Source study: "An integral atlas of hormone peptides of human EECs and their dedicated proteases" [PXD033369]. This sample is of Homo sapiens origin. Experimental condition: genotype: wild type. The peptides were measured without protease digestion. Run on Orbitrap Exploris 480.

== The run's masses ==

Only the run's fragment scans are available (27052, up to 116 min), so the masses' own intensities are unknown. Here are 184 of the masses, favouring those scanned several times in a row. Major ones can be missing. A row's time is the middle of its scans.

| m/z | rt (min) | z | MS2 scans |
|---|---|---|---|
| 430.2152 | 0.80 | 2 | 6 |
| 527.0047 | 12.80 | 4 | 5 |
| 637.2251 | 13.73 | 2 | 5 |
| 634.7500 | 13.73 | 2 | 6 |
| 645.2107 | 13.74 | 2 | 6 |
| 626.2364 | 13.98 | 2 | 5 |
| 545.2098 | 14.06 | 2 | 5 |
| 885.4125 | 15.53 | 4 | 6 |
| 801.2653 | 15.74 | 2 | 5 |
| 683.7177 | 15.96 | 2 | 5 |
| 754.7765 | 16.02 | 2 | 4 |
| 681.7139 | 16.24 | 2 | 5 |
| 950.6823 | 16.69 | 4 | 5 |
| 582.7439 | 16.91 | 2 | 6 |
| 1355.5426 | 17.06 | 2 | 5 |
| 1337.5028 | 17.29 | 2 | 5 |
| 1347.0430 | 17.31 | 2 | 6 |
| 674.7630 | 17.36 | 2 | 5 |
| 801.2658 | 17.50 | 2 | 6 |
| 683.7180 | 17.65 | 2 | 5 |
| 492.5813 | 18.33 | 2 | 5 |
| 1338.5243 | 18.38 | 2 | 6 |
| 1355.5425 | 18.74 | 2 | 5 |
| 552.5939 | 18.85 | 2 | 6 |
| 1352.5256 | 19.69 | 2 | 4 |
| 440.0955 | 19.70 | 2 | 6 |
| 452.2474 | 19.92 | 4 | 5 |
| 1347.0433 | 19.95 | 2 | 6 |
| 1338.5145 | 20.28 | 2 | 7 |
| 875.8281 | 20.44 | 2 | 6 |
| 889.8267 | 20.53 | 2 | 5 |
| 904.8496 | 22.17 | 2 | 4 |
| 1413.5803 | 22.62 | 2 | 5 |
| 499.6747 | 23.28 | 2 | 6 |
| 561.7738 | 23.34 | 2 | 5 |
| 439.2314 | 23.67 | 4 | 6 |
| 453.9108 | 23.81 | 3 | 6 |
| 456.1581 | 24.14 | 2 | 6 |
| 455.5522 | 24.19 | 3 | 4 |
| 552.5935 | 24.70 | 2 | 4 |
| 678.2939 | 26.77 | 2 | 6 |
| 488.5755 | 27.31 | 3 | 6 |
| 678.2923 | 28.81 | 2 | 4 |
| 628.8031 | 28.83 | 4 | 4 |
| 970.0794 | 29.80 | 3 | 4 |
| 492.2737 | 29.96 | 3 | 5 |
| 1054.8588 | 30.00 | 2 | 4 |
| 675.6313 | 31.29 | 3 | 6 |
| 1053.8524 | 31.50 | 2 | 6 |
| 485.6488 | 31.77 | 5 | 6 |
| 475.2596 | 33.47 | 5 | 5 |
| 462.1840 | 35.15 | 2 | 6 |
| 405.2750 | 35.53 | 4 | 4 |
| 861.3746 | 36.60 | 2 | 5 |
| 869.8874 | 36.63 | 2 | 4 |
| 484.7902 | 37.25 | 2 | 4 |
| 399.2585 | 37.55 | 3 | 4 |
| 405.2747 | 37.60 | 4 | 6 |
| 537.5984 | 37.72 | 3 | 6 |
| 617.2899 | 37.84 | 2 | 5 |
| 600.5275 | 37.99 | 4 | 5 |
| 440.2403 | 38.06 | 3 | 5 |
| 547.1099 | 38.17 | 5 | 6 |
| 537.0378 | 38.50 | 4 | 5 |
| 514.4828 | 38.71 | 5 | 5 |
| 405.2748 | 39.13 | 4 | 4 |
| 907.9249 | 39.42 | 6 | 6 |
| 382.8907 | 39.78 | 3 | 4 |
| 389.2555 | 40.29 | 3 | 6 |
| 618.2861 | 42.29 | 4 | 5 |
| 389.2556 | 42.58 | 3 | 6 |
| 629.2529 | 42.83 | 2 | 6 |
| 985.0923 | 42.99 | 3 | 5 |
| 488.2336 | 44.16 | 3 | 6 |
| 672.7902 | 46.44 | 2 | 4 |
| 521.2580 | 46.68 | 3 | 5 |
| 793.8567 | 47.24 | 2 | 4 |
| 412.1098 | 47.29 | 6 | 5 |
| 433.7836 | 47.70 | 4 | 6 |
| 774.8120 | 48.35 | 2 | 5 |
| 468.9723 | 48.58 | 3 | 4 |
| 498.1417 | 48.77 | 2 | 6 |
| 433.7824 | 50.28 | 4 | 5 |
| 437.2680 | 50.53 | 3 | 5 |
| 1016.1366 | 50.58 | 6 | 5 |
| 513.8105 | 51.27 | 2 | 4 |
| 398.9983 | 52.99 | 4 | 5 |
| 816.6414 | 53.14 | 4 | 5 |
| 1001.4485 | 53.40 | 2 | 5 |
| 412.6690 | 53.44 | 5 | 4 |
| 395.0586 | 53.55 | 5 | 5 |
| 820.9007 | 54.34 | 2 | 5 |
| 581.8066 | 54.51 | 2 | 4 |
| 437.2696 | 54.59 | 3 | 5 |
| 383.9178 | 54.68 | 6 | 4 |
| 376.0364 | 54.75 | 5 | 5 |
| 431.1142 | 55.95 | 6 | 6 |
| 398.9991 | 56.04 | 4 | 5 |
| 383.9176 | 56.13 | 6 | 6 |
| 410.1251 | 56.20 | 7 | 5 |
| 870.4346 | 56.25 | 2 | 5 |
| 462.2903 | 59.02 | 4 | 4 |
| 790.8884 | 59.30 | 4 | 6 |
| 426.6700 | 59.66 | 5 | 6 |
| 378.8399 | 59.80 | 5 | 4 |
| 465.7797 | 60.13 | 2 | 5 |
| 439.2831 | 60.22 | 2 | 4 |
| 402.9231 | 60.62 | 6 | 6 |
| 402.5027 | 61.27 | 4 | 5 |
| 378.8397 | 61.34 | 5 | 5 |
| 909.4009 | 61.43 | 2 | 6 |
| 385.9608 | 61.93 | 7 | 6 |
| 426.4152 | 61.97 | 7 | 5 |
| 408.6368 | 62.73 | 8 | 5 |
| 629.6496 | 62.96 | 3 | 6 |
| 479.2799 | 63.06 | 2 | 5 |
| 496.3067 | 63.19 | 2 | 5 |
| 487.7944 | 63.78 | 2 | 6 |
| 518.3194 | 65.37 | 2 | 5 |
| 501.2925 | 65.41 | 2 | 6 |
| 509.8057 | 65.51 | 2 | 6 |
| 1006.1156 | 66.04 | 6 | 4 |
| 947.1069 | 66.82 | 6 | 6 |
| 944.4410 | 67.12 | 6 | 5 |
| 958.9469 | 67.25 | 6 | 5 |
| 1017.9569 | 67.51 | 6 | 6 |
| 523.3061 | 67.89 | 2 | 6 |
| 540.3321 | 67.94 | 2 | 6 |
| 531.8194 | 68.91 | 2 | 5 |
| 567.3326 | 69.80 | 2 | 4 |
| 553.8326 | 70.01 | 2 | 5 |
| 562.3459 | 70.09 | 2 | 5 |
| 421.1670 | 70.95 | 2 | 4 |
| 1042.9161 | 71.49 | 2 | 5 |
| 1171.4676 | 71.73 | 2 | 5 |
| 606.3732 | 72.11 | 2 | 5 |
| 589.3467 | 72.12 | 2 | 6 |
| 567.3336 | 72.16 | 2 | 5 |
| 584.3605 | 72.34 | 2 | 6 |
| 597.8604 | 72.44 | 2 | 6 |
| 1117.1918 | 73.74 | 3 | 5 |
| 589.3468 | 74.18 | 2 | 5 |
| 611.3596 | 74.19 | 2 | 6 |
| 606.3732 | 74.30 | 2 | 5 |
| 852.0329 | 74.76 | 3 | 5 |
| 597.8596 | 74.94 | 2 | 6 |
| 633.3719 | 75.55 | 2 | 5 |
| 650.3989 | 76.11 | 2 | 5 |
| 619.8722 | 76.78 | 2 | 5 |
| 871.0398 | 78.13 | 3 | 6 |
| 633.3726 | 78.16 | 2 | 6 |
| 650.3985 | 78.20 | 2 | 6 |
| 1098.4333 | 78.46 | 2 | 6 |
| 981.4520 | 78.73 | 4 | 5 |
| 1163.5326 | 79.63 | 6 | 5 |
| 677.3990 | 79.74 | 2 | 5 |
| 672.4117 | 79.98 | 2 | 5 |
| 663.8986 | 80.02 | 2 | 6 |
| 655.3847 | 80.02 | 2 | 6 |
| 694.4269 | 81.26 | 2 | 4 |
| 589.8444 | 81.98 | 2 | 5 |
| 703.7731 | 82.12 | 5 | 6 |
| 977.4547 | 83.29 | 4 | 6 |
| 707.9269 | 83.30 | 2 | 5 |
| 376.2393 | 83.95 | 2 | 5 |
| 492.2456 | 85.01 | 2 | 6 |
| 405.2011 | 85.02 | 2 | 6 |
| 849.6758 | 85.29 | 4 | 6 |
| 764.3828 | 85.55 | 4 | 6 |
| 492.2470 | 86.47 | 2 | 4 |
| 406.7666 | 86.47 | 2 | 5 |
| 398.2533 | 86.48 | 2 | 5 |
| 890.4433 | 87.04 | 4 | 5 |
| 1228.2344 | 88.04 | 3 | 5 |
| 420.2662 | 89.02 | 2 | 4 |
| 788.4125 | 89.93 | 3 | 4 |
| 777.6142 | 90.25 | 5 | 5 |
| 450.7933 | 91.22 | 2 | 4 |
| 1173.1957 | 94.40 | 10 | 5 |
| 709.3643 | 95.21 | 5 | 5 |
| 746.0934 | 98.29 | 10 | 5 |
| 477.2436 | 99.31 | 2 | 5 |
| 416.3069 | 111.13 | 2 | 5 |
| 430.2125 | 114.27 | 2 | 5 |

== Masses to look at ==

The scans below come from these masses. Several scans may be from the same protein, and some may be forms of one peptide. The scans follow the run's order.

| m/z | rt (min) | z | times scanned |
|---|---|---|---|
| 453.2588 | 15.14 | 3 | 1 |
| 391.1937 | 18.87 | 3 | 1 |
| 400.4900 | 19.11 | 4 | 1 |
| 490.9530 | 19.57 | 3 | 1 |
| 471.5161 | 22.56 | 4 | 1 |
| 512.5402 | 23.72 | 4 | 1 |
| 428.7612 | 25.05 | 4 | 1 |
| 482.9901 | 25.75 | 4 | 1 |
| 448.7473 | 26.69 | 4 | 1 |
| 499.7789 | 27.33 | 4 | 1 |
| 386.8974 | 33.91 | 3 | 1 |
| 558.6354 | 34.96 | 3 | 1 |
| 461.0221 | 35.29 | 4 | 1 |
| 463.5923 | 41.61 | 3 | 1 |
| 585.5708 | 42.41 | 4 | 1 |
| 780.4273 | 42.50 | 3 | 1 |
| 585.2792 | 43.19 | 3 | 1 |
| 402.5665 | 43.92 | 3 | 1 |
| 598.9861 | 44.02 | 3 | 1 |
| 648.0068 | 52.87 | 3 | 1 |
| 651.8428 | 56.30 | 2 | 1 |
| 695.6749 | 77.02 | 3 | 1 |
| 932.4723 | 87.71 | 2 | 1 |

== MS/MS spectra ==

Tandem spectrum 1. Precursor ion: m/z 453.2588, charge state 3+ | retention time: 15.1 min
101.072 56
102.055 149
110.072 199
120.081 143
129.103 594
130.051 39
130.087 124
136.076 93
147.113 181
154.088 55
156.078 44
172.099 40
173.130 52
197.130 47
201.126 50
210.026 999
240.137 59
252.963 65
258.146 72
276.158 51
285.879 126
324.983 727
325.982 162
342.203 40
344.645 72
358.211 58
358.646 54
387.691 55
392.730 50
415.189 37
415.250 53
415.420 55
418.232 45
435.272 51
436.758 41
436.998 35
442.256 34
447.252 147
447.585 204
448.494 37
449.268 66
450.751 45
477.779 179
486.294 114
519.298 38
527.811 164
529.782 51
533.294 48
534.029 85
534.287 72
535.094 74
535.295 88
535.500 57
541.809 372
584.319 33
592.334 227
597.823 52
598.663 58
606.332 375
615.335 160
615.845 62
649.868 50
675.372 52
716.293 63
First choice: RRQLETLGQEK
Conf.: 0.99
Next best: none
Protein: Keratin, type II cytoskeletal 8 (KRT8, P05787) (or a close relative)
Labelled peaks:
mz,ion
147.11,y1 +K
276.16,y2 +E
675.37,y6
342.20,b5^2
392.73,b6^2 +T
449.27,b7^2 +L
477.78,b8^2 +G
541.81,b9^2 +Q
606.33,b10^2 +E
129.10,y1-18
130.09,y1-17
258.15,y2-18
592.33,y10-18^2
533.29,b9-17^2
597.82,b10-17^2
447.25,prec-18^3
447.59,prec-17^3
101.07,imm(Q)
102.06,imm(E)

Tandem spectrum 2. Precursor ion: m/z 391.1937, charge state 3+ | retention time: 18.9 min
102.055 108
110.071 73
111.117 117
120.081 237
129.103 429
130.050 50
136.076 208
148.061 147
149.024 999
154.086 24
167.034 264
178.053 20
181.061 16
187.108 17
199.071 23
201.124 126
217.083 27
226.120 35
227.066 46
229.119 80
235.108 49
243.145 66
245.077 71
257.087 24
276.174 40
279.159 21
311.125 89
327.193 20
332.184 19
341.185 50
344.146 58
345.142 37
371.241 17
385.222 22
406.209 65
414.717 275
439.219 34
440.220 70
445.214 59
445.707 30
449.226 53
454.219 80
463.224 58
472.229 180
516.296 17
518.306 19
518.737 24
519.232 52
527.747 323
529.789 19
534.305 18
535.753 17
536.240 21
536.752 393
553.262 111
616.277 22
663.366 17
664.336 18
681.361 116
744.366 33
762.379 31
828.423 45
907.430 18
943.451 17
First choice: VEDFKNKYE
Conf.: 0.99
Next best: none
Protein: Keratin, type II cytoskeletal 8 (KRT8, P05787) (or a close relative)
Labelled peaks:
mz,ion
148.06,y1 +E
311.13,y2 +Y
439.22,y3 +K
553.26,y4 +N
681.36,y5 +K
341.19,y5^2
828.42,y6 +F
414.72,y6^2
943.45,y7 +D
472.23,y7^2
536.75,y8^2 +E
229.12,b2 +VE
344.15,b3 +D
130.05,y1-18
536.24,y4-17
664.34,y5-17
406.21,y6-17^2
463.22,y7-18^2
527.75,y8-18^2
201.12,a2
217.08,int(ED-28)
227.07,int(ED-18)
243.15,int(KN)
245.08,int(ED)
371.24,int(KNK)
518.31,int(FKNK)
534.31,int(KNKY)
102.06,imm(E)
120.08,imm(F)
136.08,imm(Y)

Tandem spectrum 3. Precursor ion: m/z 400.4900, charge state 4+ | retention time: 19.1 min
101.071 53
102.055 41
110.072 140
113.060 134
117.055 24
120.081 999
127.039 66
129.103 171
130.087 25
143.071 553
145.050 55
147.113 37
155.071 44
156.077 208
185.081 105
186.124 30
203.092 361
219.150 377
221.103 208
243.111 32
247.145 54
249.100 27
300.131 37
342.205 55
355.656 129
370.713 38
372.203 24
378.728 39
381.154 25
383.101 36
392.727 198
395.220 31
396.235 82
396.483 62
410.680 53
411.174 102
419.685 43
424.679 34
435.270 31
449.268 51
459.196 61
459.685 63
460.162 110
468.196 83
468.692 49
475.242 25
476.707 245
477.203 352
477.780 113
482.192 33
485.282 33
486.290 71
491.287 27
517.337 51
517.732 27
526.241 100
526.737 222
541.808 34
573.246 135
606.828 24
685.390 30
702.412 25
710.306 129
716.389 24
Relative to scan 1, the neutral mass is about 241.18 Da heavier. The peaks in common include scan 1's b5^2, b6^2, b7^2, b8^2, b9^2 and y1. Shifted by that mass: that scan's y2 to 517.34 (y4 here).
First choice: RRQLETLGQEKLK
Conf.: 0.90
Next best: none
Protein: Keratin, type II cytoskeletal 8 (KRT8, P05787) (or a close relative)
Labelled peaks:
mz,ion
147.11,y1 +K
517.34,y4 +EKL
702.41,y6 +GQ
342.21,b5^2
392.73,b6^2 +T
449.27,b7^2 +L
477.78,b8^2 +G
541.81,b9^2 +Q
129.10,y1-18
130.09,y1-17
685.39,y6-17
396.24,prec-17^4
101.07,imm(Q)
102.06,imm(E)
396.48,prec-17^4 M+1

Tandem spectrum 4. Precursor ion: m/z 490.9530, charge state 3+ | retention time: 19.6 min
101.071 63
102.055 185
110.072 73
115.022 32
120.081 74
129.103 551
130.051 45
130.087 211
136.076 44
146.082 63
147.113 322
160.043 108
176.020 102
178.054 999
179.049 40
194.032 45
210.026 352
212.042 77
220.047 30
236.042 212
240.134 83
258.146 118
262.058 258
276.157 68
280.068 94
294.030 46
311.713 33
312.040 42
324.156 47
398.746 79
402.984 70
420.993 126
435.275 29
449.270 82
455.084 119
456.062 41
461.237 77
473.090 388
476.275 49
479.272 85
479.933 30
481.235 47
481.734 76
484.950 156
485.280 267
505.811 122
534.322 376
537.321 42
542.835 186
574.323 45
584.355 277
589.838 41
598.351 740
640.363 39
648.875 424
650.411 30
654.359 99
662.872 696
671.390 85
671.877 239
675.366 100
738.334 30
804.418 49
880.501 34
Against scan 1, the neutral mass is about 113.08 Da heavier. Recurring here: that scan's y1, y2 and y6. Shifted by that mass, divided by the ion's charge: scan 1's b5^2 to 398.75 (b6^2 here), b6^2 to 449.27 (b7^2 here), b7^2 to 505.81 (b8^2 here), b8^2 to 534.32 (b9^2 here), b9^2 to 598.35 (b10^2 here).
First choice: LRRQLETLGQEK
Conf.: 0.99
Next best: none
Protein: Keratin, type II cytoskeletal 8 (KRT8, P05787) (or a close relative)
Labelled peaks:
mz,ion
147.11,y1 +K
276.16,y2 +E
461.24,y4 +GQ
574.32,y5 +L
675.37,y6 +T
804.42,y7 +E
398.75,b6^2
449.27,b7^2 +T
505.81,b8^2 +L
534.32,b9^2 +G
598.35,b10^2 +Q
662.87,b11^2 +E
129.10,y1-18
130.09,y1-17
258.15,y2-18
537.32,b4-17
650.41,b5-17
880.50,b7-17
589.84,b10-17^2
654.36,b11-17^2
484.95,prec-18^3
485.28,prec-17^3
101.07,imm(Q)
102.06,imm(E)

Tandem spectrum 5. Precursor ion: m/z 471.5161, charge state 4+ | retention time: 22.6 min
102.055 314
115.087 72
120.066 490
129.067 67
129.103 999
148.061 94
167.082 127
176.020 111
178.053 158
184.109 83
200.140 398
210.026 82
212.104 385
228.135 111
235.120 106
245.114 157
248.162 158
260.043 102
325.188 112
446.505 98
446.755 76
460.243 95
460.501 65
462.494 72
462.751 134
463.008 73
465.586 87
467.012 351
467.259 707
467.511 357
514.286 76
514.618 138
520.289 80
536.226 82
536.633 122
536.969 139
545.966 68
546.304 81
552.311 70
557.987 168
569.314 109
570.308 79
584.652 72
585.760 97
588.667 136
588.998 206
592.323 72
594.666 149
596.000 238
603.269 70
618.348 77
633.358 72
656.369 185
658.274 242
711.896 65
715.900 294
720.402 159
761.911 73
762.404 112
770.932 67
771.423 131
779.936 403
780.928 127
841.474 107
First choice: PNIQAVRTQEKEQIKT
Conf.: 0.99
Next best: none
Protein: Keratin, type II cytoskeletal 8 (KRT8, P05787) (or a close relative)
Labelled peaks:
mz,ion
120.07,y1 +T
248.16,y2 +K
618.35,y5 +EQI
715.90,y12^2
779.94,y13^2 +Q
520.29,y13^3
557.99,y14^3 +I
596.00,y15^3 +N
212.10,b2 +PN
325.19,b3 +I
633.36,b11^2
465.59,b12^3 +E
761.91,b13^2 +Q
545.97,b14^3 +I
588.67,b15^3 +K
102.06,y1-18
770.93,y13-18^2
771.42,y13-17^2
184.11,a2
467.01,prec-18^4
467.26,prec-17^4
200.14,int(NI-28)
228.14,int(NI)
467.51,prec-17^4 M+1
546.30,b14^3 M+1
589.00,b15^3 M+1

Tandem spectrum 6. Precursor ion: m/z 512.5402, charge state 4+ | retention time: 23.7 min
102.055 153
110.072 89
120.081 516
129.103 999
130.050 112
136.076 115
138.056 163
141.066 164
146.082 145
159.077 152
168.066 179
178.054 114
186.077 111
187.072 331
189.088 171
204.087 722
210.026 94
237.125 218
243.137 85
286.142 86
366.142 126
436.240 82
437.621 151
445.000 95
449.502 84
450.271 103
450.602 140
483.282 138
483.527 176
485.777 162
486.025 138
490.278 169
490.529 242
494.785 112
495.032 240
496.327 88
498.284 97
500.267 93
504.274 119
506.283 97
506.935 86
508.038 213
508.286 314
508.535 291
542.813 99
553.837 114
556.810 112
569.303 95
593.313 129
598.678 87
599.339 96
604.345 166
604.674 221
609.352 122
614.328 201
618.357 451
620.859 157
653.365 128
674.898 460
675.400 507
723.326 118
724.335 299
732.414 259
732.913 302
First choice: VRTQEKEQIKTLNNKFA
Conf.: 0.99
Next best: none
Protein: Keratin, type II cytoskeletal 8 (KRT8, P05787) (or a close relative)
Labelled peaks:
mz,ion
237.13,y2 +FA
593.31,y5 +NNK
653.37,y11^2
614.33,b5
436.24,b7^2 +KE
500.27,b8^2 +Q
556.81,b9^2 +I
620.86,b10^2 +K
604.35,b15^3
508.04,prec-18^4
508.29,prec-17^4
102.06,imm(E)
120.08,imm(F)
508.54,prec-17^4 M+1
604.67,b15^3 M+1

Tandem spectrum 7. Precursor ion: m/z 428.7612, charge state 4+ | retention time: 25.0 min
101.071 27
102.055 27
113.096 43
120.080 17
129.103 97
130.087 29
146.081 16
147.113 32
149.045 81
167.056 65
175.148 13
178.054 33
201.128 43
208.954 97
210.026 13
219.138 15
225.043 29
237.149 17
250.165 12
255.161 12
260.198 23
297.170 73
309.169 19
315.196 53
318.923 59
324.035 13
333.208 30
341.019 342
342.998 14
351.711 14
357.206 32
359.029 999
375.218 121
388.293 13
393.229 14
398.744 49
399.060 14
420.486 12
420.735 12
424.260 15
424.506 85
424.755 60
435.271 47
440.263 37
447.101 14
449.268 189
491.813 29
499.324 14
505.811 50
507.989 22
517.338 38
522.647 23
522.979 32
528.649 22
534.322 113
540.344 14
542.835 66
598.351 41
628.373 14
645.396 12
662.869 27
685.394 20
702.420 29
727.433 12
Relative to scan 3, the neutral mass is about 113.08 Da heavier. The peaks in common include scan 3's y1, y4 and y6. Shifted by that mass, divided by the ion's charge: scan 3's b5^2 to 398.74 (b6^2 here), b6^2 to 449.27 (b7^2 here), b7^2 to 505.81 (b8^2 here), b8^2 to 534.32 (b9^2 here), b9^2 to 598.35 (b10^2 here).
First choice: LRRQLETLGQEKLK
Conf.: 0.99
Next best: none
Protein: Keratin, type II cytoskeletal 8 (KRT8, P05787) (or a close relative)
Labelled peaks:
mz,ion
147.11,y1 +K
260.20,y2 +L
388.29,y3 +K
517.34,y4 +E
645.40,y5 +Q
702.42,y6 +G
351.71,y6^2
398.74,b6^2
449.27,b7^2 +T
505.81,b8^2 +L
534.32,b9^2 +G
598.35,b10^2 +Q
662.87,b11^2 +E
522.65,b13^3 +KL
129.10,y1-18
130.09,y1-17
499.32,y4-18
250.17,y4-18^2
628.37,y5-17
685.39,y6-17
440.26,b7-18^2
424.26,prec-18^4
424.51,prec-17^4
101.07,imm(Q)
102.06,imm(E)
424.76,prec-17^4 M+1
522.98,b13^3 M+1

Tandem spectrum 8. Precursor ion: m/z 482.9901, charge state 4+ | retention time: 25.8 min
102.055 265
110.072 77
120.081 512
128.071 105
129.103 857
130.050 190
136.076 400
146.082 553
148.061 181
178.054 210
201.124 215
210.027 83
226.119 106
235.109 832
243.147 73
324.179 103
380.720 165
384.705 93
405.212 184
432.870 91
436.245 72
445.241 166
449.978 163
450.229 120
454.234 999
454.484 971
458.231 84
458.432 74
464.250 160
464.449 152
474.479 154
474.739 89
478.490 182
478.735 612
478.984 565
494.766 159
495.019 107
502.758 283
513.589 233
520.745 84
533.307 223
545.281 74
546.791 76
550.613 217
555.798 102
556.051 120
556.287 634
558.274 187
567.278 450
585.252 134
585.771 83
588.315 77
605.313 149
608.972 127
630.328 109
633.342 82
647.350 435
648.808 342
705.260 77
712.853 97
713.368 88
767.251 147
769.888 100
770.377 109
First choice: DFKNKYEDEINKRTE
Conf.: 0.99
Next best: none
Protein: Keratin, type II cytoskeletal 8 (KRT8, P05787) (or a close relative)
Labelled peaks:
mz,ion
148.06,y1 +E
405.21,y3 +RT
533.31,y4 +K
647.35,y5 +N
324.18,y5^2
380.72,y6^2 +I
445.24,y7^2 +E
502.76,y8^2 +D
567.28,y9^2 +E
648.81,y10^2 +Y
432.87,y10^3
712.85,y11^2 +K
769.89,y12^2 +N
513.59,y12^3
556.29,y13^3 +K
605.31,y14^3 +F
454.23,y14^4
633.34,b5
520.75,b8^2 +YED
585.25,b9^2 +E
130.05,y1-18
630.33,y5-17
558.27,y9-18^2
235.11,a2
478.49,prec-18^4
478.74,prec-17^4
243.15,int(KN)
102.06,imm(E)
120.08,imm(F)
136.08,imm(Y)
454.48,y14^4 M+1
478.98,prec-17^4 M+1

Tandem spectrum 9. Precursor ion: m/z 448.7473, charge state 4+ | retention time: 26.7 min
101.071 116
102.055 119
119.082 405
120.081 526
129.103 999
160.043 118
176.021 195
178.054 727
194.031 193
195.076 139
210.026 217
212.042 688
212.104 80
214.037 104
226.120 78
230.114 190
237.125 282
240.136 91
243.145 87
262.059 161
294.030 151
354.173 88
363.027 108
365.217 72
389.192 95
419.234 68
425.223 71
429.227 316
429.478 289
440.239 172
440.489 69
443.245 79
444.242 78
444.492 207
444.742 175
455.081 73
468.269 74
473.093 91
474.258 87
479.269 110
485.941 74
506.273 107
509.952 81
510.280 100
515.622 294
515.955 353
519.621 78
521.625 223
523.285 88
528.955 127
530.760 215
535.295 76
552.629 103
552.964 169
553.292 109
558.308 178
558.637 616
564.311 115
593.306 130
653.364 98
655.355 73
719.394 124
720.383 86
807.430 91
Against scan 6, the neutral mass is about 255.17 Da lighter. Recurring here: scan 6's y2, y5 and y11^2. Shifted by that mass, divided by the ion's charge: that scan's b9^2 to 429.23 (b7^2 here).
First choice: TQEKEQIKTLNNKFA
Conf.: 0.99
Next best: none
Protein: Keratin, type II cytoskeletal 8 (KRT8, P05787) (or a close relative)
Labelled peaks:
mz,ion
237.13,y2 +FA
365.22,y3 +K
479.27,y4 +N
240.14,y4^2
593.31,y5 +N
807.43,y7 +TL
468.27,y8^2 +K
653.36,y11^2 +EQI
521.63,y13^3 +EK
564.31,y14^3 +Q
230.11,b2 +TQ
429.23,b7^2
212.10,b2-18
444.24,prec-18^4
444.49,prec-17^4
101.07,imm(Q)
102.06,imm(E)
120.08,imm(F)
444.74,prec-17^4 M+1

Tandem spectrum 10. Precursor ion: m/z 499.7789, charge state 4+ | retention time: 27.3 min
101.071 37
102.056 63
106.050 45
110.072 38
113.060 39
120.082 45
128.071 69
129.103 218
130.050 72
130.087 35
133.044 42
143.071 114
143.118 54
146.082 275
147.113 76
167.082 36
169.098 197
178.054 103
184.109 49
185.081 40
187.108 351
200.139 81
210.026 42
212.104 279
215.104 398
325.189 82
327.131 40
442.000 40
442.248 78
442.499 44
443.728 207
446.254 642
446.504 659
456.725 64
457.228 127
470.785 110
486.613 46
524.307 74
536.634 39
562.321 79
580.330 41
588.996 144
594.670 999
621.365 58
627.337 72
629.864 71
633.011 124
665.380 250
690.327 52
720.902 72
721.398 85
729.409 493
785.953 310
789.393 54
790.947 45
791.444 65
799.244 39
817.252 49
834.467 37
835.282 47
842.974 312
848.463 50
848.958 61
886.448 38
First choice: VDPNIQAVRTQEKEQIK
Conf.: 0.99
Next best: none
Protein: Keratin, type II cytoskeletal 8 (KRT8, P05787) (or a close relative)
Labelled peaks:
mz,ion
147.11,y1 +K
580.33,y9^2
629.86,y10^2 +V
665.38,y11^2 +A
729.41,y12^2 +Q
486.61,y12^3
785.95,y13^2 +I
524.31,y13^3
842.97,y14^2 +N
562.32,y14^3
594.67,y15^3 +P
446.25,y15^4
633.01,y16^3 +D
215.10,b2 +VD
129.10,y1-18
130.09,y1-17
720.90,y12-17^2
834.47,y14-17^2
187.11,a2
184.11,int(PN-28)
212.10,int(PN)
325.19,int(PNI)
327.13,int(DPN)
101.07,imm(Q)
102.06,imm(E)
446.50,y15^4 M+1
721.40,y12-17^2 M+1

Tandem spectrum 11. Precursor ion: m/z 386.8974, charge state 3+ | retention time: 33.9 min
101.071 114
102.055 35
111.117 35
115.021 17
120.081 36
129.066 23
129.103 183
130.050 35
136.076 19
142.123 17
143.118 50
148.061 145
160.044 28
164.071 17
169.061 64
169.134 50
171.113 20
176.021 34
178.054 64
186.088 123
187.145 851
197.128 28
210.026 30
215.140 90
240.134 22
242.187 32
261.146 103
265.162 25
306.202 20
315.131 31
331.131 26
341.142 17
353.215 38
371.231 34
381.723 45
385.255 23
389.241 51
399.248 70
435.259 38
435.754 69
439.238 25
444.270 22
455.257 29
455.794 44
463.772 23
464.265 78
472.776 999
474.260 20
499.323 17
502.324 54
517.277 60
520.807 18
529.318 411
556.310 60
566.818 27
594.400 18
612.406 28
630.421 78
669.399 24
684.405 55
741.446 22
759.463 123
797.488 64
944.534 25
First choice: TLGQEKLKLE
Conf.: 0.99
Next best: none
Protein: Keratin, type II cytoskeletal 8 (KRT8, P05787) (or a close relative)
Labelled peaks:
mz,ion
148.06,y1 +E
261.15,y2 +L
389.24,y3 +K
502.32,y4 +L
630.42,y5 +K
759.46,y6 +E
472.78,y8^2 +GQ
529.32,y9^2 +L
353.22,y9^3
215.14,b2 +TL
130.05,y1-18
371.23,y3-18
612.41,y5-18
741.45,y6-18
435.26,y7-18^2
435.75,y7-17^2
463.77,y8-18^2
464.27,y8-17^2
520.81,y9-17^2
197.13,b2-18
187.15,a2
143.12,int(LG-28)
171.11,int(LG)
186.09,int(GQ)
242.19,int(KL)
315.13,int(GQE)
499.32,int(EKLK)
101.07,imm(Q)
102.06,imm(E)

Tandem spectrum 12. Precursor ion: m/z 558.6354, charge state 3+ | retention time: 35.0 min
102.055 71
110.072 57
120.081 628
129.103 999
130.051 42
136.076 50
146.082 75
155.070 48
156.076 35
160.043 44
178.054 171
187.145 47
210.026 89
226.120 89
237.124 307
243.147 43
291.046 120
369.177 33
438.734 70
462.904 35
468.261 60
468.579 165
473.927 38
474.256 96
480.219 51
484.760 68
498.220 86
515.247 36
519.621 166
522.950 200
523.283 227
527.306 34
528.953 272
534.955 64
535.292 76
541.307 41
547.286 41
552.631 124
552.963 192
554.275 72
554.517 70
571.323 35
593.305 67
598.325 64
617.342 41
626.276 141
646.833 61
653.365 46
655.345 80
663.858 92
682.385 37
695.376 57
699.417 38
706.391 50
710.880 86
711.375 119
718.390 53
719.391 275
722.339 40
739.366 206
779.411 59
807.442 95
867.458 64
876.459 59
Against scan 9, the neutral mass is about 118.08 Da lighter. The peaks in common include scan 9's y2, y5, y7 and y11^2.
First choice: (pyro)-QEKEQIKTLNNKFA
Conf.: 0.99
Next best: none
Protein: Keratin, type II cytoskeletal 8 (KRT8, P05787) (or a close relative)
Labelled peaks:
mz,ion
237.12,y2 +FA
593.31,y5 +NNK
706.39,y6 +L
807.44,y7 +T
653.37,y11^2
369.18,b3 +(pyro)-QEK
498.22,b4 +E
626.28,b5 +Q
739.37,b6 +I
867.46,b7 +K
484.76,b8^2 +T
541.31,b9^2 +L
598.33,b10^2 +N
655.35,b11^2 +N
719.39,b12^2 +K
722.34,b6-17
646.83,b11-17^2
710.88,b12-17^2
711.38,a6
552.63,prec-18^3
552.96,prec-17^3
515.25,int(EKEQ)
102.06,imm(E)
120.08,imm(F)

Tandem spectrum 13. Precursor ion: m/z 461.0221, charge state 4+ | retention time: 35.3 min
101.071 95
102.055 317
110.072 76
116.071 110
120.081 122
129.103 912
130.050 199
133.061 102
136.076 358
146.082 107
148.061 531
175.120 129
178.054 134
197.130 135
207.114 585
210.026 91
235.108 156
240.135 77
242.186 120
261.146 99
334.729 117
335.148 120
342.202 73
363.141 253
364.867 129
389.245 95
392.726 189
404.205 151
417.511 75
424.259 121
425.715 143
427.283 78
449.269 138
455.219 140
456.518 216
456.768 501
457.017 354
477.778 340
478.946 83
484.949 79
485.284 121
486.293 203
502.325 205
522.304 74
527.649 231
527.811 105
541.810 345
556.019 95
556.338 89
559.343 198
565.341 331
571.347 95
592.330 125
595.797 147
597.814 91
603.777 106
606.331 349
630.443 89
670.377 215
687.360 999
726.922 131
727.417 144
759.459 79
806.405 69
Compared with scan 3, the neutral mass is about 242.13 Da heavier. Recurring here: that scan's b5^2, b6^2, b7^2, b8^2 and b9^2. Moved by the same mass: that scan's y1 to 389.25 (y3 here), y4 to 759.46 (y6 here).
First choice: RRQLETLGQEKLKLE
Conf.: 0.99
Next best: none
Protein: Keratin, type II cytoskeletal 8 (KRT8, P05787) (or a close relative)
Labelled peaks:
mz,ion
148.06,y1 +E
261.15,y2 +L
389.25,y3 +K
502.33,y4 +L
759.46,y6 +EK
342.20,b5^2
392.73,b6^2 +T
449.27,b7^2 +L
477.78,b8^2 +G
541.81,b9^2 +Q
606.33,b10^2 +E
670.38,b11^2 +K
726.92,b12^2 +L
484.95,b12^3
527.65,b13^3 +K
565.34,b14^3 +L
130.05,y1-18
597.81,b10-17^2
456.52,prec-18^4
456.77,prec-17^4
101.07,imm(Q)
102.06,imm(E)
457.02,prec-17^4 M+1
485.28,b12^3 M+1
727.42,b12^2 M+1

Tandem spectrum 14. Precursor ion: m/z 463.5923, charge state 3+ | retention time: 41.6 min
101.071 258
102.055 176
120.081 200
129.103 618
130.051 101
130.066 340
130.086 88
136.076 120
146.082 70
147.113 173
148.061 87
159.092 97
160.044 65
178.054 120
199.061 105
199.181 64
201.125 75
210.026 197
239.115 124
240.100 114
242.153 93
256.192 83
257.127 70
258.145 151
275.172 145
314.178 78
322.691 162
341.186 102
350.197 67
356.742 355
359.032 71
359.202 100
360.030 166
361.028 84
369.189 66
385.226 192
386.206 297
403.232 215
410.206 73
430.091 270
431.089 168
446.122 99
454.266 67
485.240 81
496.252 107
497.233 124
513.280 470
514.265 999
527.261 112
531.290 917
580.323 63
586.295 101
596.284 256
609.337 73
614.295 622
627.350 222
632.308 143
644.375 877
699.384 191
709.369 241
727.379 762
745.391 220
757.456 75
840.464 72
First choice: ETKWSLLQQQK
Conf.: 0.99
Next best: none
Protein: Keratin, type II cytoskeletal 8 (KRT8, P05787) (or a close relative)
Labelled peaks:
mz,ion
147.11,y1 +K
275.17,y2 +Q
403.23,y3 +Q
531.29,y4 +Q
644.38,y5 +L
322.69,y5^2
757.46,y6 +L
632.31,b5
745.39,b6 +L
129.10,y1-18
130.09,y1-17
258.15,y2-17
386.21,y3-17
513.28,y4-18
514.27,y4-17
627.35,y5-17
314.18,y5-17^2
341.19,b3-18
527.26,b4-18
614.30,b5-18
727.38,b6-18
840.46,b7-18
102.06,a1
201.13,int(SL)
242.15,int(LQ)
257.13,int(QQ)
101.07,imm(Q)
159.09,imm(W)

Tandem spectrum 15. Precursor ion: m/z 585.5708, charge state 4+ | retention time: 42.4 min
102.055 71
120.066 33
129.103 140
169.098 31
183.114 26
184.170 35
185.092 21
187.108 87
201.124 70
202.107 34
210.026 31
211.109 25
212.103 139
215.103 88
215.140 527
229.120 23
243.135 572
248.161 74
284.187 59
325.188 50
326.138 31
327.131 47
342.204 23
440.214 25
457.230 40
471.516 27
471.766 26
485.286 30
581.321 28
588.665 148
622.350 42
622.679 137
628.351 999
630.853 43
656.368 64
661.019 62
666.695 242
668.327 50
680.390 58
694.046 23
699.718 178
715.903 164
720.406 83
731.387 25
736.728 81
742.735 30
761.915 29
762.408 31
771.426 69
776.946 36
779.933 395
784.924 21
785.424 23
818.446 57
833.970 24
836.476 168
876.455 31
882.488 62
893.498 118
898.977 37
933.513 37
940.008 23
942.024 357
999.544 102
Against scan 5, this peptide measures about 456.22 Da heavier. Recurring here: scan 5's y1, y2, y12^2 and y13^2. Shifted by that mass: scan 5's b2 to 668.33 (b6 here).
First choice: LEVDPNIQAVRTQEKEQIKT
Conf.: 0.99
Next best: none
Protein: Keratin, type II cytoskeletal 8 (KRT8, P05787) (or a close relative)
Labelled peaks:
mz,ion
120.07,y1 +T
248.16,y2 +K
630.85,y10^2
680.39,y11^2 +V
715.90,y12^2 +A
779.93,y13^2 +Q
836.48,y14^2 +I
893.50,y15^2 +N
942.02,y16^2 +P
628.35,y16^3
999.54,y17^2 +D
666.70,y17^3
699.72,y18^3 +V
742.74,y19^3 +E
243.14,b2 +LE
342.20,b3 +V
457.23,b4 +D
668.33,b6 +PN
102.06,y1-18
771.43,y13-17^2
933.51,y16-17^2
215.14,a2
187.11,int(VD-28)
201.12,int(EV-28)
211.11,int(EV-18)
212.10,int(PN)
215.10,int(VD)
229.12,int(EV)
325.19,int(PNI)
327.13,int(DPN)
440.21,int(DPNI)
485.29,int(VRTQ)

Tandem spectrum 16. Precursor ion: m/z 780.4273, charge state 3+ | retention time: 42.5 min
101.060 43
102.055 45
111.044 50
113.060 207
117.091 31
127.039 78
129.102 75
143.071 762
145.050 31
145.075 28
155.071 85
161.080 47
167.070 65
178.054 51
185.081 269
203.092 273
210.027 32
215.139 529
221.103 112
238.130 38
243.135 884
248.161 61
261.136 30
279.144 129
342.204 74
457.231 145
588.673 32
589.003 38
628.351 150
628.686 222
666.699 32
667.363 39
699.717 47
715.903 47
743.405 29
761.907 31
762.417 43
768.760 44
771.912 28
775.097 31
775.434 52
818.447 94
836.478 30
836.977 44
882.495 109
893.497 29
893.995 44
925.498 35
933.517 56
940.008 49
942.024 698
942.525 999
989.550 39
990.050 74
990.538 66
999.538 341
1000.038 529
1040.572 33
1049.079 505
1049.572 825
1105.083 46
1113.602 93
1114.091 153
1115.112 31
The same neutral mass as scan 15, in a different charge state and at about the same time. Recurring here: scan 15's y2, y12^2, y14^2, y15^2, y16^2, y17^2, y17^3 and y18^3.
First choice: LEVDPNIQAVRTQEKEQIKT
Conf.: 0.90
Next best: none
Protein: Keratin, type II cytoskeletal 8 (KRT8, P05787) (or a close relative)
Labelled peaks:
mz,ion
248.16,y2 +KT
715.90,y12^2
836.48,y14^2 +IQ
893.50,y15^2 +N
942.02,y16^2 +P
999.54,y17^2 +D
666.70,y17^3
1049.08,y18^2 +V
699.72,y18^3
1113.60,y19^2 +E
243.14,b2 +LE
342.20,b3 +V
457.23,b4 +D
102.06,y1-18
933.52,y16-17^2
990.54,y17-18^2
1105.08,y19-17^2
215.14,a2
836.98,y14^2 M+1
894.00,y15^2 M+1
942.53,y16^2 M+1
1000.04,y17^2 M+1
1049.57,y18^2 M+1

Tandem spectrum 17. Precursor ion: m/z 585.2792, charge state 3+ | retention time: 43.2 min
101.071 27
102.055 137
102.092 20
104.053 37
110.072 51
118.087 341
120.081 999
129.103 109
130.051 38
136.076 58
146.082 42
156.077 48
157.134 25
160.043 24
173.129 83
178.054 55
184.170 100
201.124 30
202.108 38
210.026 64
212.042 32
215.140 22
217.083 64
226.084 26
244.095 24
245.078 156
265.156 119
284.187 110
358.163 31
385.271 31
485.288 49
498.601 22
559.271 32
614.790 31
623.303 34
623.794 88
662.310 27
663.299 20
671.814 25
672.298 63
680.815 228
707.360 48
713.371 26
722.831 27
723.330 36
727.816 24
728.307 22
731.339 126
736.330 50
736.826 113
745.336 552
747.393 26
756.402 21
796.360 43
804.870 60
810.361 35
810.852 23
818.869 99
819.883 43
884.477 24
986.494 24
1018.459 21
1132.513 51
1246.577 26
First choice: DEINKRTEMENEFV
Conf.: 0.90
Next best: none
Protein: Keratin, type II cytoskeletal 8 (KRT8, P05787) (or a close relative)
Labelled peaks:
mz,ion
118.09,y1 +V
265.16,y2 +F
245.08,b2 +DE
358.16,b3 +I
756.40,b6 +NKR
986.49,b8 +TE
559.27,b9^2 +M
1246.58,b10 +E
623.79,b10^2
680.82,b11^2 +N
745.34,b12^2 +E
818.87,b13^2 +F
614.79,b10-18^2
671.81,b11-18^2
672.30,b11-17^2
736.33,b12-18^2
736.83,b12-17^2
810.36,b13-17^2
217.08,a2
226.08,int(EN-18)
244.10,int(EN)
102.06,imm(E)
104.05,imm(M)
120.08,imm(F)

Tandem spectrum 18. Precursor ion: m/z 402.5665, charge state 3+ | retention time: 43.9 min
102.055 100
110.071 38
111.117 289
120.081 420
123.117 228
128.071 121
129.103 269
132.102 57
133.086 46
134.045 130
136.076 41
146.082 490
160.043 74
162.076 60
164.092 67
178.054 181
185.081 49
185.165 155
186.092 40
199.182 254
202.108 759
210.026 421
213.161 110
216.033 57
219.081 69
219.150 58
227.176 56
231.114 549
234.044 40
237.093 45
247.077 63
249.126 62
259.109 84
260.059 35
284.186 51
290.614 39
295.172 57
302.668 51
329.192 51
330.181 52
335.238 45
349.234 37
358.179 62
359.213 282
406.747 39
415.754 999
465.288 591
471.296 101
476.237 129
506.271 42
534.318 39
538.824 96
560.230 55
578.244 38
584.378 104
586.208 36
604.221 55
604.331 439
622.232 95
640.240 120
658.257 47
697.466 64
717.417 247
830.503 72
First choice: EFVLIKKDVD
Conf.: 0.99
Next best: none
Protein: Keratin, type II cytoskeletal 8 (KRT8, P05787) (or a close relative)
Labelled peaks:
mz,ion
134.05,y1 +D
476.24,y4 +KDV
604.33,y5 +K
302.67,y5^2
717.42,y6 +I
359.21,y6^2
830.50,y7 +L
415.75,y7^2
465.29,y8^2 +V
538.82,y9^2 +F
406.75,y7-18^2
259.11,b2-18
358.18,b3-18
102.06,a1
249.13,a2
471.30,int(KKDV)
120.08,imm(F)

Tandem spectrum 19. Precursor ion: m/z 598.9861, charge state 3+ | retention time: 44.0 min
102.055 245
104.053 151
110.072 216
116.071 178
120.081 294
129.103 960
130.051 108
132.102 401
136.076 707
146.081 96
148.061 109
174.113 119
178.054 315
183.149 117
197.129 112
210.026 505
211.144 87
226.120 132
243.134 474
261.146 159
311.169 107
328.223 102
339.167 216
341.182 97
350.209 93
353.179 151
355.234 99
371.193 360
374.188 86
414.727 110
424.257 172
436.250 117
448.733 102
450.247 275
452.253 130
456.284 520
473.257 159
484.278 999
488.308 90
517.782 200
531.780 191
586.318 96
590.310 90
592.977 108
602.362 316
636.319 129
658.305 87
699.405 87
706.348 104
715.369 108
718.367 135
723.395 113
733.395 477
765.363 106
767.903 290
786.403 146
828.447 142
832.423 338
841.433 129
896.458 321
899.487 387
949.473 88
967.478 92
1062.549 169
First choice: IKKDVDEAYMNKVEL
Conf.: 0.99
Next best: none
Protein: Keratin, type II cytoskeletal 8 (KRT8, P05787) (or a close relative)
Labelled peaks:
mz,ion
132.10,y1 +L
261.15,y2 +E
488.31,y4 +KV
733.40,y6 +MN
896.46,y7 +Y
448.73,y7^2
841.43,y14^2
699.41,b6
350.21,b6^2
828.45,b7 +E
414.73,b7^2
899.49,b8 +A
450.25,b8^2
1062.55,b9 +Y
531.78,b9^2
718.37,b12^2 +MNK
767.90,b13^2 +V
832.42,b14^2 +E
243.13,y2-18
949.47,y8-18
592.98,prec-18^3
374.19,int(MNK)
473.26,int(MNKV)
102.06,imm(E)
104.05,imm(M)
136.08,imm(Y)

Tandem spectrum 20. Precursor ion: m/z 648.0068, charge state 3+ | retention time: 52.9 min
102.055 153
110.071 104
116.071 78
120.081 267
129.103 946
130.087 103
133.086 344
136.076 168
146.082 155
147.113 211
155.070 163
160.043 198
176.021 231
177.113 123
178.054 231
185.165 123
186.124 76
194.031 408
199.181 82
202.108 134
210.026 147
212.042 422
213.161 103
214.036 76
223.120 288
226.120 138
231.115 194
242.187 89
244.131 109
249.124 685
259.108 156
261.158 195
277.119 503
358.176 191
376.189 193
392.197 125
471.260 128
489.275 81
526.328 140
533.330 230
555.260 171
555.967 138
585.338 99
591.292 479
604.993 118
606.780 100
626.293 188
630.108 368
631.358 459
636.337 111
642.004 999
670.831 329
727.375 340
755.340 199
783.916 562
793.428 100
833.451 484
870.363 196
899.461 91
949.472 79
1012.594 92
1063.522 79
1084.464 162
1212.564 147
Against scan 18, this peptide measures about 736.32 Da heavier. Shifted by that mass, divided by the ion's charge: that scan's y1 to 870.36 (y7 here), y4 to 1212.56 (y10 here), y5^2 to 670.83 (y11^2 here), y6^2 to 727.38 (y12^2 here), y7^2 to 783.92 (y13^2 here).
First choice: EFVLIKKDVDEAYMNK
Conf.: 0.99
Next best: none
Protein: Keratin, type II cytoskeletal 8 (KRT8, P05787) (or a close relative)
Labelled peaks:
mz,ion
147.11,y1 +K
261.16,y2 +N
392.20,y3 +M
555.26,y4 +Y
626.29,y5 +A
755.34,y6 +E
870.36,y7 +D
1084.46,y9 +DV
1212.56,y10 +K
606.78,y10^2
670.83,y11^2 +K
727.38,y12^2 +I
783.92,y13^2 +L
833.45,y14^2 +V
555.97,y14^3
604.99,y15^3 +F
277.12,b2 +EF
376.19,b3 +V
489.28,b4 +L
129.10,y1-18
130.09,y1-17
244.13,y2-17
259.11,b2-18
358.18,b3-18
471.26,b4-18
585.34,b10-18^2
102.06,a1
249.12,a2
642.00,prec-18^3
185.17,int(VL-28)
213.16,int(VL)
242.19,int(IK)
120.08,imm(F)
136.08,imm(Y)

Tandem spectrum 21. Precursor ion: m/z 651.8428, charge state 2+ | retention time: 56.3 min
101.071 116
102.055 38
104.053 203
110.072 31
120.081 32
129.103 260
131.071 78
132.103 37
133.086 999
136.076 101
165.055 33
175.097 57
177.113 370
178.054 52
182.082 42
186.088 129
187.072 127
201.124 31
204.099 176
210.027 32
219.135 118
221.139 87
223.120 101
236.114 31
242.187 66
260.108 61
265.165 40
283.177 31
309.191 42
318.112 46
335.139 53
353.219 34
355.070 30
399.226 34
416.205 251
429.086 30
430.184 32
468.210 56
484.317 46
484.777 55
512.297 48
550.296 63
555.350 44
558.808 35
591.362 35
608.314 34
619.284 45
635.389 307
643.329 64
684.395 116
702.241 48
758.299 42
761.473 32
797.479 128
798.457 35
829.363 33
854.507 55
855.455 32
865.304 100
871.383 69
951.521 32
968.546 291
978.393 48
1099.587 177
First choice: LKLEAELGNMQG
Conf.: 0.99
Next best: none
Protein: Keratin, type II cytoskeletal 8 (KRT8, P05787) (or a close relative)
Labelled peaks:
mz,ion
204.10,y2 +QG
335.14,y3 +M
619.28,y6 +LGN
242.19,b2 +LK
484.32,b4 +LE
555.35,b5 +A
684.40,b6 +E
797.48,b7 +L
854.51,b8 +G
968.55,b9 +N
484.78,b9^2
1099.59,b10 +M
550.30,b10^2
186.09,y2-18
187.07,y2-17
318.11,y3-17
951.52,b9-17
643.33,prec-17^2
101.07,imm(Q)
102.06,imm(E)
104.05,imm(M)

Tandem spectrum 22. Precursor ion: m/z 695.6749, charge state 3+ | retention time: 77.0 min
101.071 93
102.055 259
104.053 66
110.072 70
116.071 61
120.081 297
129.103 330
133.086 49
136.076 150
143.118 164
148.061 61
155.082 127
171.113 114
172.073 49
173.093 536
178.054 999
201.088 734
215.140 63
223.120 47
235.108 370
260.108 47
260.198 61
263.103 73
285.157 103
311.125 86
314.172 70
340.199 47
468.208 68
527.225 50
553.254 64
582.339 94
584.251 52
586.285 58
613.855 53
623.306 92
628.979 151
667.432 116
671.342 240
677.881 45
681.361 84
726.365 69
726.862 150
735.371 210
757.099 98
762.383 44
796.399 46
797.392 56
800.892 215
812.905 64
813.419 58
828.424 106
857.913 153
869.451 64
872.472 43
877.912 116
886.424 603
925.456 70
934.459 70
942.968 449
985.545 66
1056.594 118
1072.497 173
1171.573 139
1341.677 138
Compared with scan 2, the neutral mass is about 913.44 Da heavier. The peaks in common include scan 2's y1, y2, y5 and y6.
First choice: AELGNMQGLVEDFKNKYE
Conf.: 0.99
Next best: none
Protein: Keratin, type II cytoskeletal 8 (KRT8, P05787) (or a close relative)
Labelled peaks:
mz,ion
148.06,y1 +E
311.13,y2 +Y
681.36,y5 +KNK
828.42,y6 +F
1072.50,y8 +ED
1171.57,y9 +V
586.29,y9^2
1341.68,y11 +GL
671.34,y11^2
735.37,y12^2 +Q
800.89,y13^2 +M
857.91,y14^2 +N
886.42,y15^2 +G
942.97,y16^2 +L
628.98,y16^3
201.09,b2 +AE
314.17,b3 +L
925.46,y7-18
726.37,y12-18^2
726.86,y12-17^2
877.91,y15-17^2
934.46,y16-17^2
468.21,b5-17
173.09,a2
143.12,int(LG-28)
171.11,int(LG)
172.07,int(GN)
235.11,int(DF-28)
260.11,int(MQ)
263.10,int(DF)
285.16,int(LGN)
101.07,imm(Q)
102.06,imm(E)
104.05,imm(M)
120.08,imm(F)
136.08,imm(Y)

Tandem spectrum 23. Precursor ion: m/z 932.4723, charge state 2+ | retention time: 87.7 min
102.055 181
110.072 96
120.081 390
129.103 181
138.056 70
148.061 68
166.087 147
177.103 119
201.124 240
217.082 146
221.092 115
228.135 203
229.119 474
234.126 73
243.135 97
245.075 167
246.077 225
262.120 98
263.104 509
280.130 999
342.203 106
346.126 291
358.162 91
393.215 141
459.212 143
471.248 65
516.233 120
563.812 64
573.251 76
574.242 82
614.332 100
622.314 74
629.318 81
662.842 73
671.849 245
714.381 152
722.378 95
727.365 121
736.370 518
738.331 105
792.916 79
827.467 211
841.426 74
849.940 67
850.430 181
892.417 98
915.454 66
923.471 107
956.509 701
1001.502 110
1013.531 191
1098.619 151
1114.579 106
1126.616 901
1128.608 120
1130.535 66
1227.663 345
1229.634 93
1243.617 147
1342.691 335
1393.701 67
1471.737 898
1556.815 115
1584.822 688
First choice: VELESRLEGLTDEINF
Conf.: 0.99
Next best: none
Protein: Keratin, type II cytoskeletal 8 (KRT8, P05787) (or a close relative)
Labelled peaks:
mz,ion
166.09,y1 +F
280.13,y2 +N
393.22,y3 +I
738.33,y6 +TDE
1393.70,y12
229.12,b2 +VE
342.20,b3 +L
471.25,b4 +E
714.38,b6 +SR
827.47,b7 +L
956.51,b8 +E
1013.53,b9 +G
1126.62,b10 +L
563.81,b10^2
1227.66,b11 +T
614.33,b11^2
1342.69,b12 +D
671.85,b12^2
1471.74,b13 +E
736.37,b13^2
1584.82,b14 +I
792.92,b14^2
849.94,b15^2 +N
262.12,y2-18
263.10,y2-17
662.84,b12-18^2
727.37,b13-18^2
841.43,b15-17^2
201.12,a2
1098.62,a10
1556.82,a14
923.47,prec-18^2
217.08,int(ES)
228.14,int(IN)
243.14,int(EL)
346.13,int(TDE)
358.16,int(DEI)
459.21,int(ELES)
102.06,imm(E)
120.08,imm(F)

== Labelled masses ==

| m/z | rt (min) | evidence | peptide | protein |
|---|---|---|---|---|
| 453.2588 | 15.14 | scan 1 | RRQLETLGQEK | KRT8 (or a close relative) |
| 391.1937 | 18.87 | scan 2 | VEDFKNKYE | KRT8 (or a close relative) |
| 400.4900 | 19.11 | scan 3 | RRQLETLGQEKLK | KRT8 (or a close relative) |
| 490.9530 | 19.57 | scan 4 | LRRQLETLGQEK | KRT8 (or a close relative) |
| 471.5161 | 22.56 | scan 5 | PNIQAVRTQEKEQIKT | KRT8 (or a close relative) |
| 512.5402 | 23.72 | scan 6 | VRTQEKEQIKTLNNKFA | KRT8 (or a close relative) |
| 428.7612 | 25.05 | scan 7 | LRRQLETLGQEKLK | KRT8 (or a close relative) |
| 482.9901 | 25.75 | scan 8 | DFKNKYEDEINKRTE | KRT8 (or a close relative) |
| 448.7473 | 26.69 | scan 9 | TQEKEQIKTLNNKFA | KRT8 (or a close relative) |
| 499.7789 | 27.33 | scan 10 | VDPNIQAVRTQEKEQIK | KRT8 (or a close relative) |
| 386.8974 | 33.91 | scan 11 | TLGQEKLKLE | KRT8 (or a close relative) |
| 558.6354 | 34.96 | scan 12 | (pyro)-QEKEQIKTLNNKFA | KRT8 (or a close relative) |
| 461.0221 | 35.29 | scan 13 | RRQLETLGQEKLKLE | KRT8 (or a close relative) |
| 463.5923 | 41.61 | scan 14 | ETKWSLLQQQK | KRT8 (or a close relative) |
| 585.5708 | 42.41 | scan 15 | LEVDPNIQAVRTQEKEQIKT | KRT8 (or a close relative) |
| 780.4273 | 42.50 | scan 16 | LEVDPNIQAVRTQEKEQIKT | KRT8 (or a close relative) |
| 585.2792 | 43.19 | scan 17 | DEINKRTEMENEFV | KRT8 (or a close relative) |
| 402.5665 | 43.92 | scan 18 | EFVLIKKDVD | KRT8 (or a close relative) |
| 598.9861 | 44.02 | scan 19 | IKKDVDEAYMNKVEL | KRT8 (or a close relative) |
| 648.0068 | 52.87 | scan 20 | EFVLIKKDVDEAYMNK | KRT8 (or a close relative) |
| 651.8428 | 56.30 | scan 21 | LKLEAELGNMQG | KRT8 (or a close relative) |
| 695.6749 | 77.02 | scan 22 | AELGNMQGLVEDFKNKYE | KRT8 (or a close relative) |
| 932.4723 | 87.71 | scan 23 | VELESRLEGLTDEINF | KRT8 (or a close relative) |

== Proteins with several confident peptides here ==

- Scans 1, 2, 3, 4, 5, 6, 7, 8, 9, 10, 11, 12, 13, 14, 15, 16, 17, 18, 19, 20, 21, 22 and 23: 22 peptides of Keratin, type II cytoskeletal 8 (KRT8, P05787). These scans cover residues 78-103, 120-130 and 147-223 of its 483 residues. 2 of the peptides could also come from a close relative.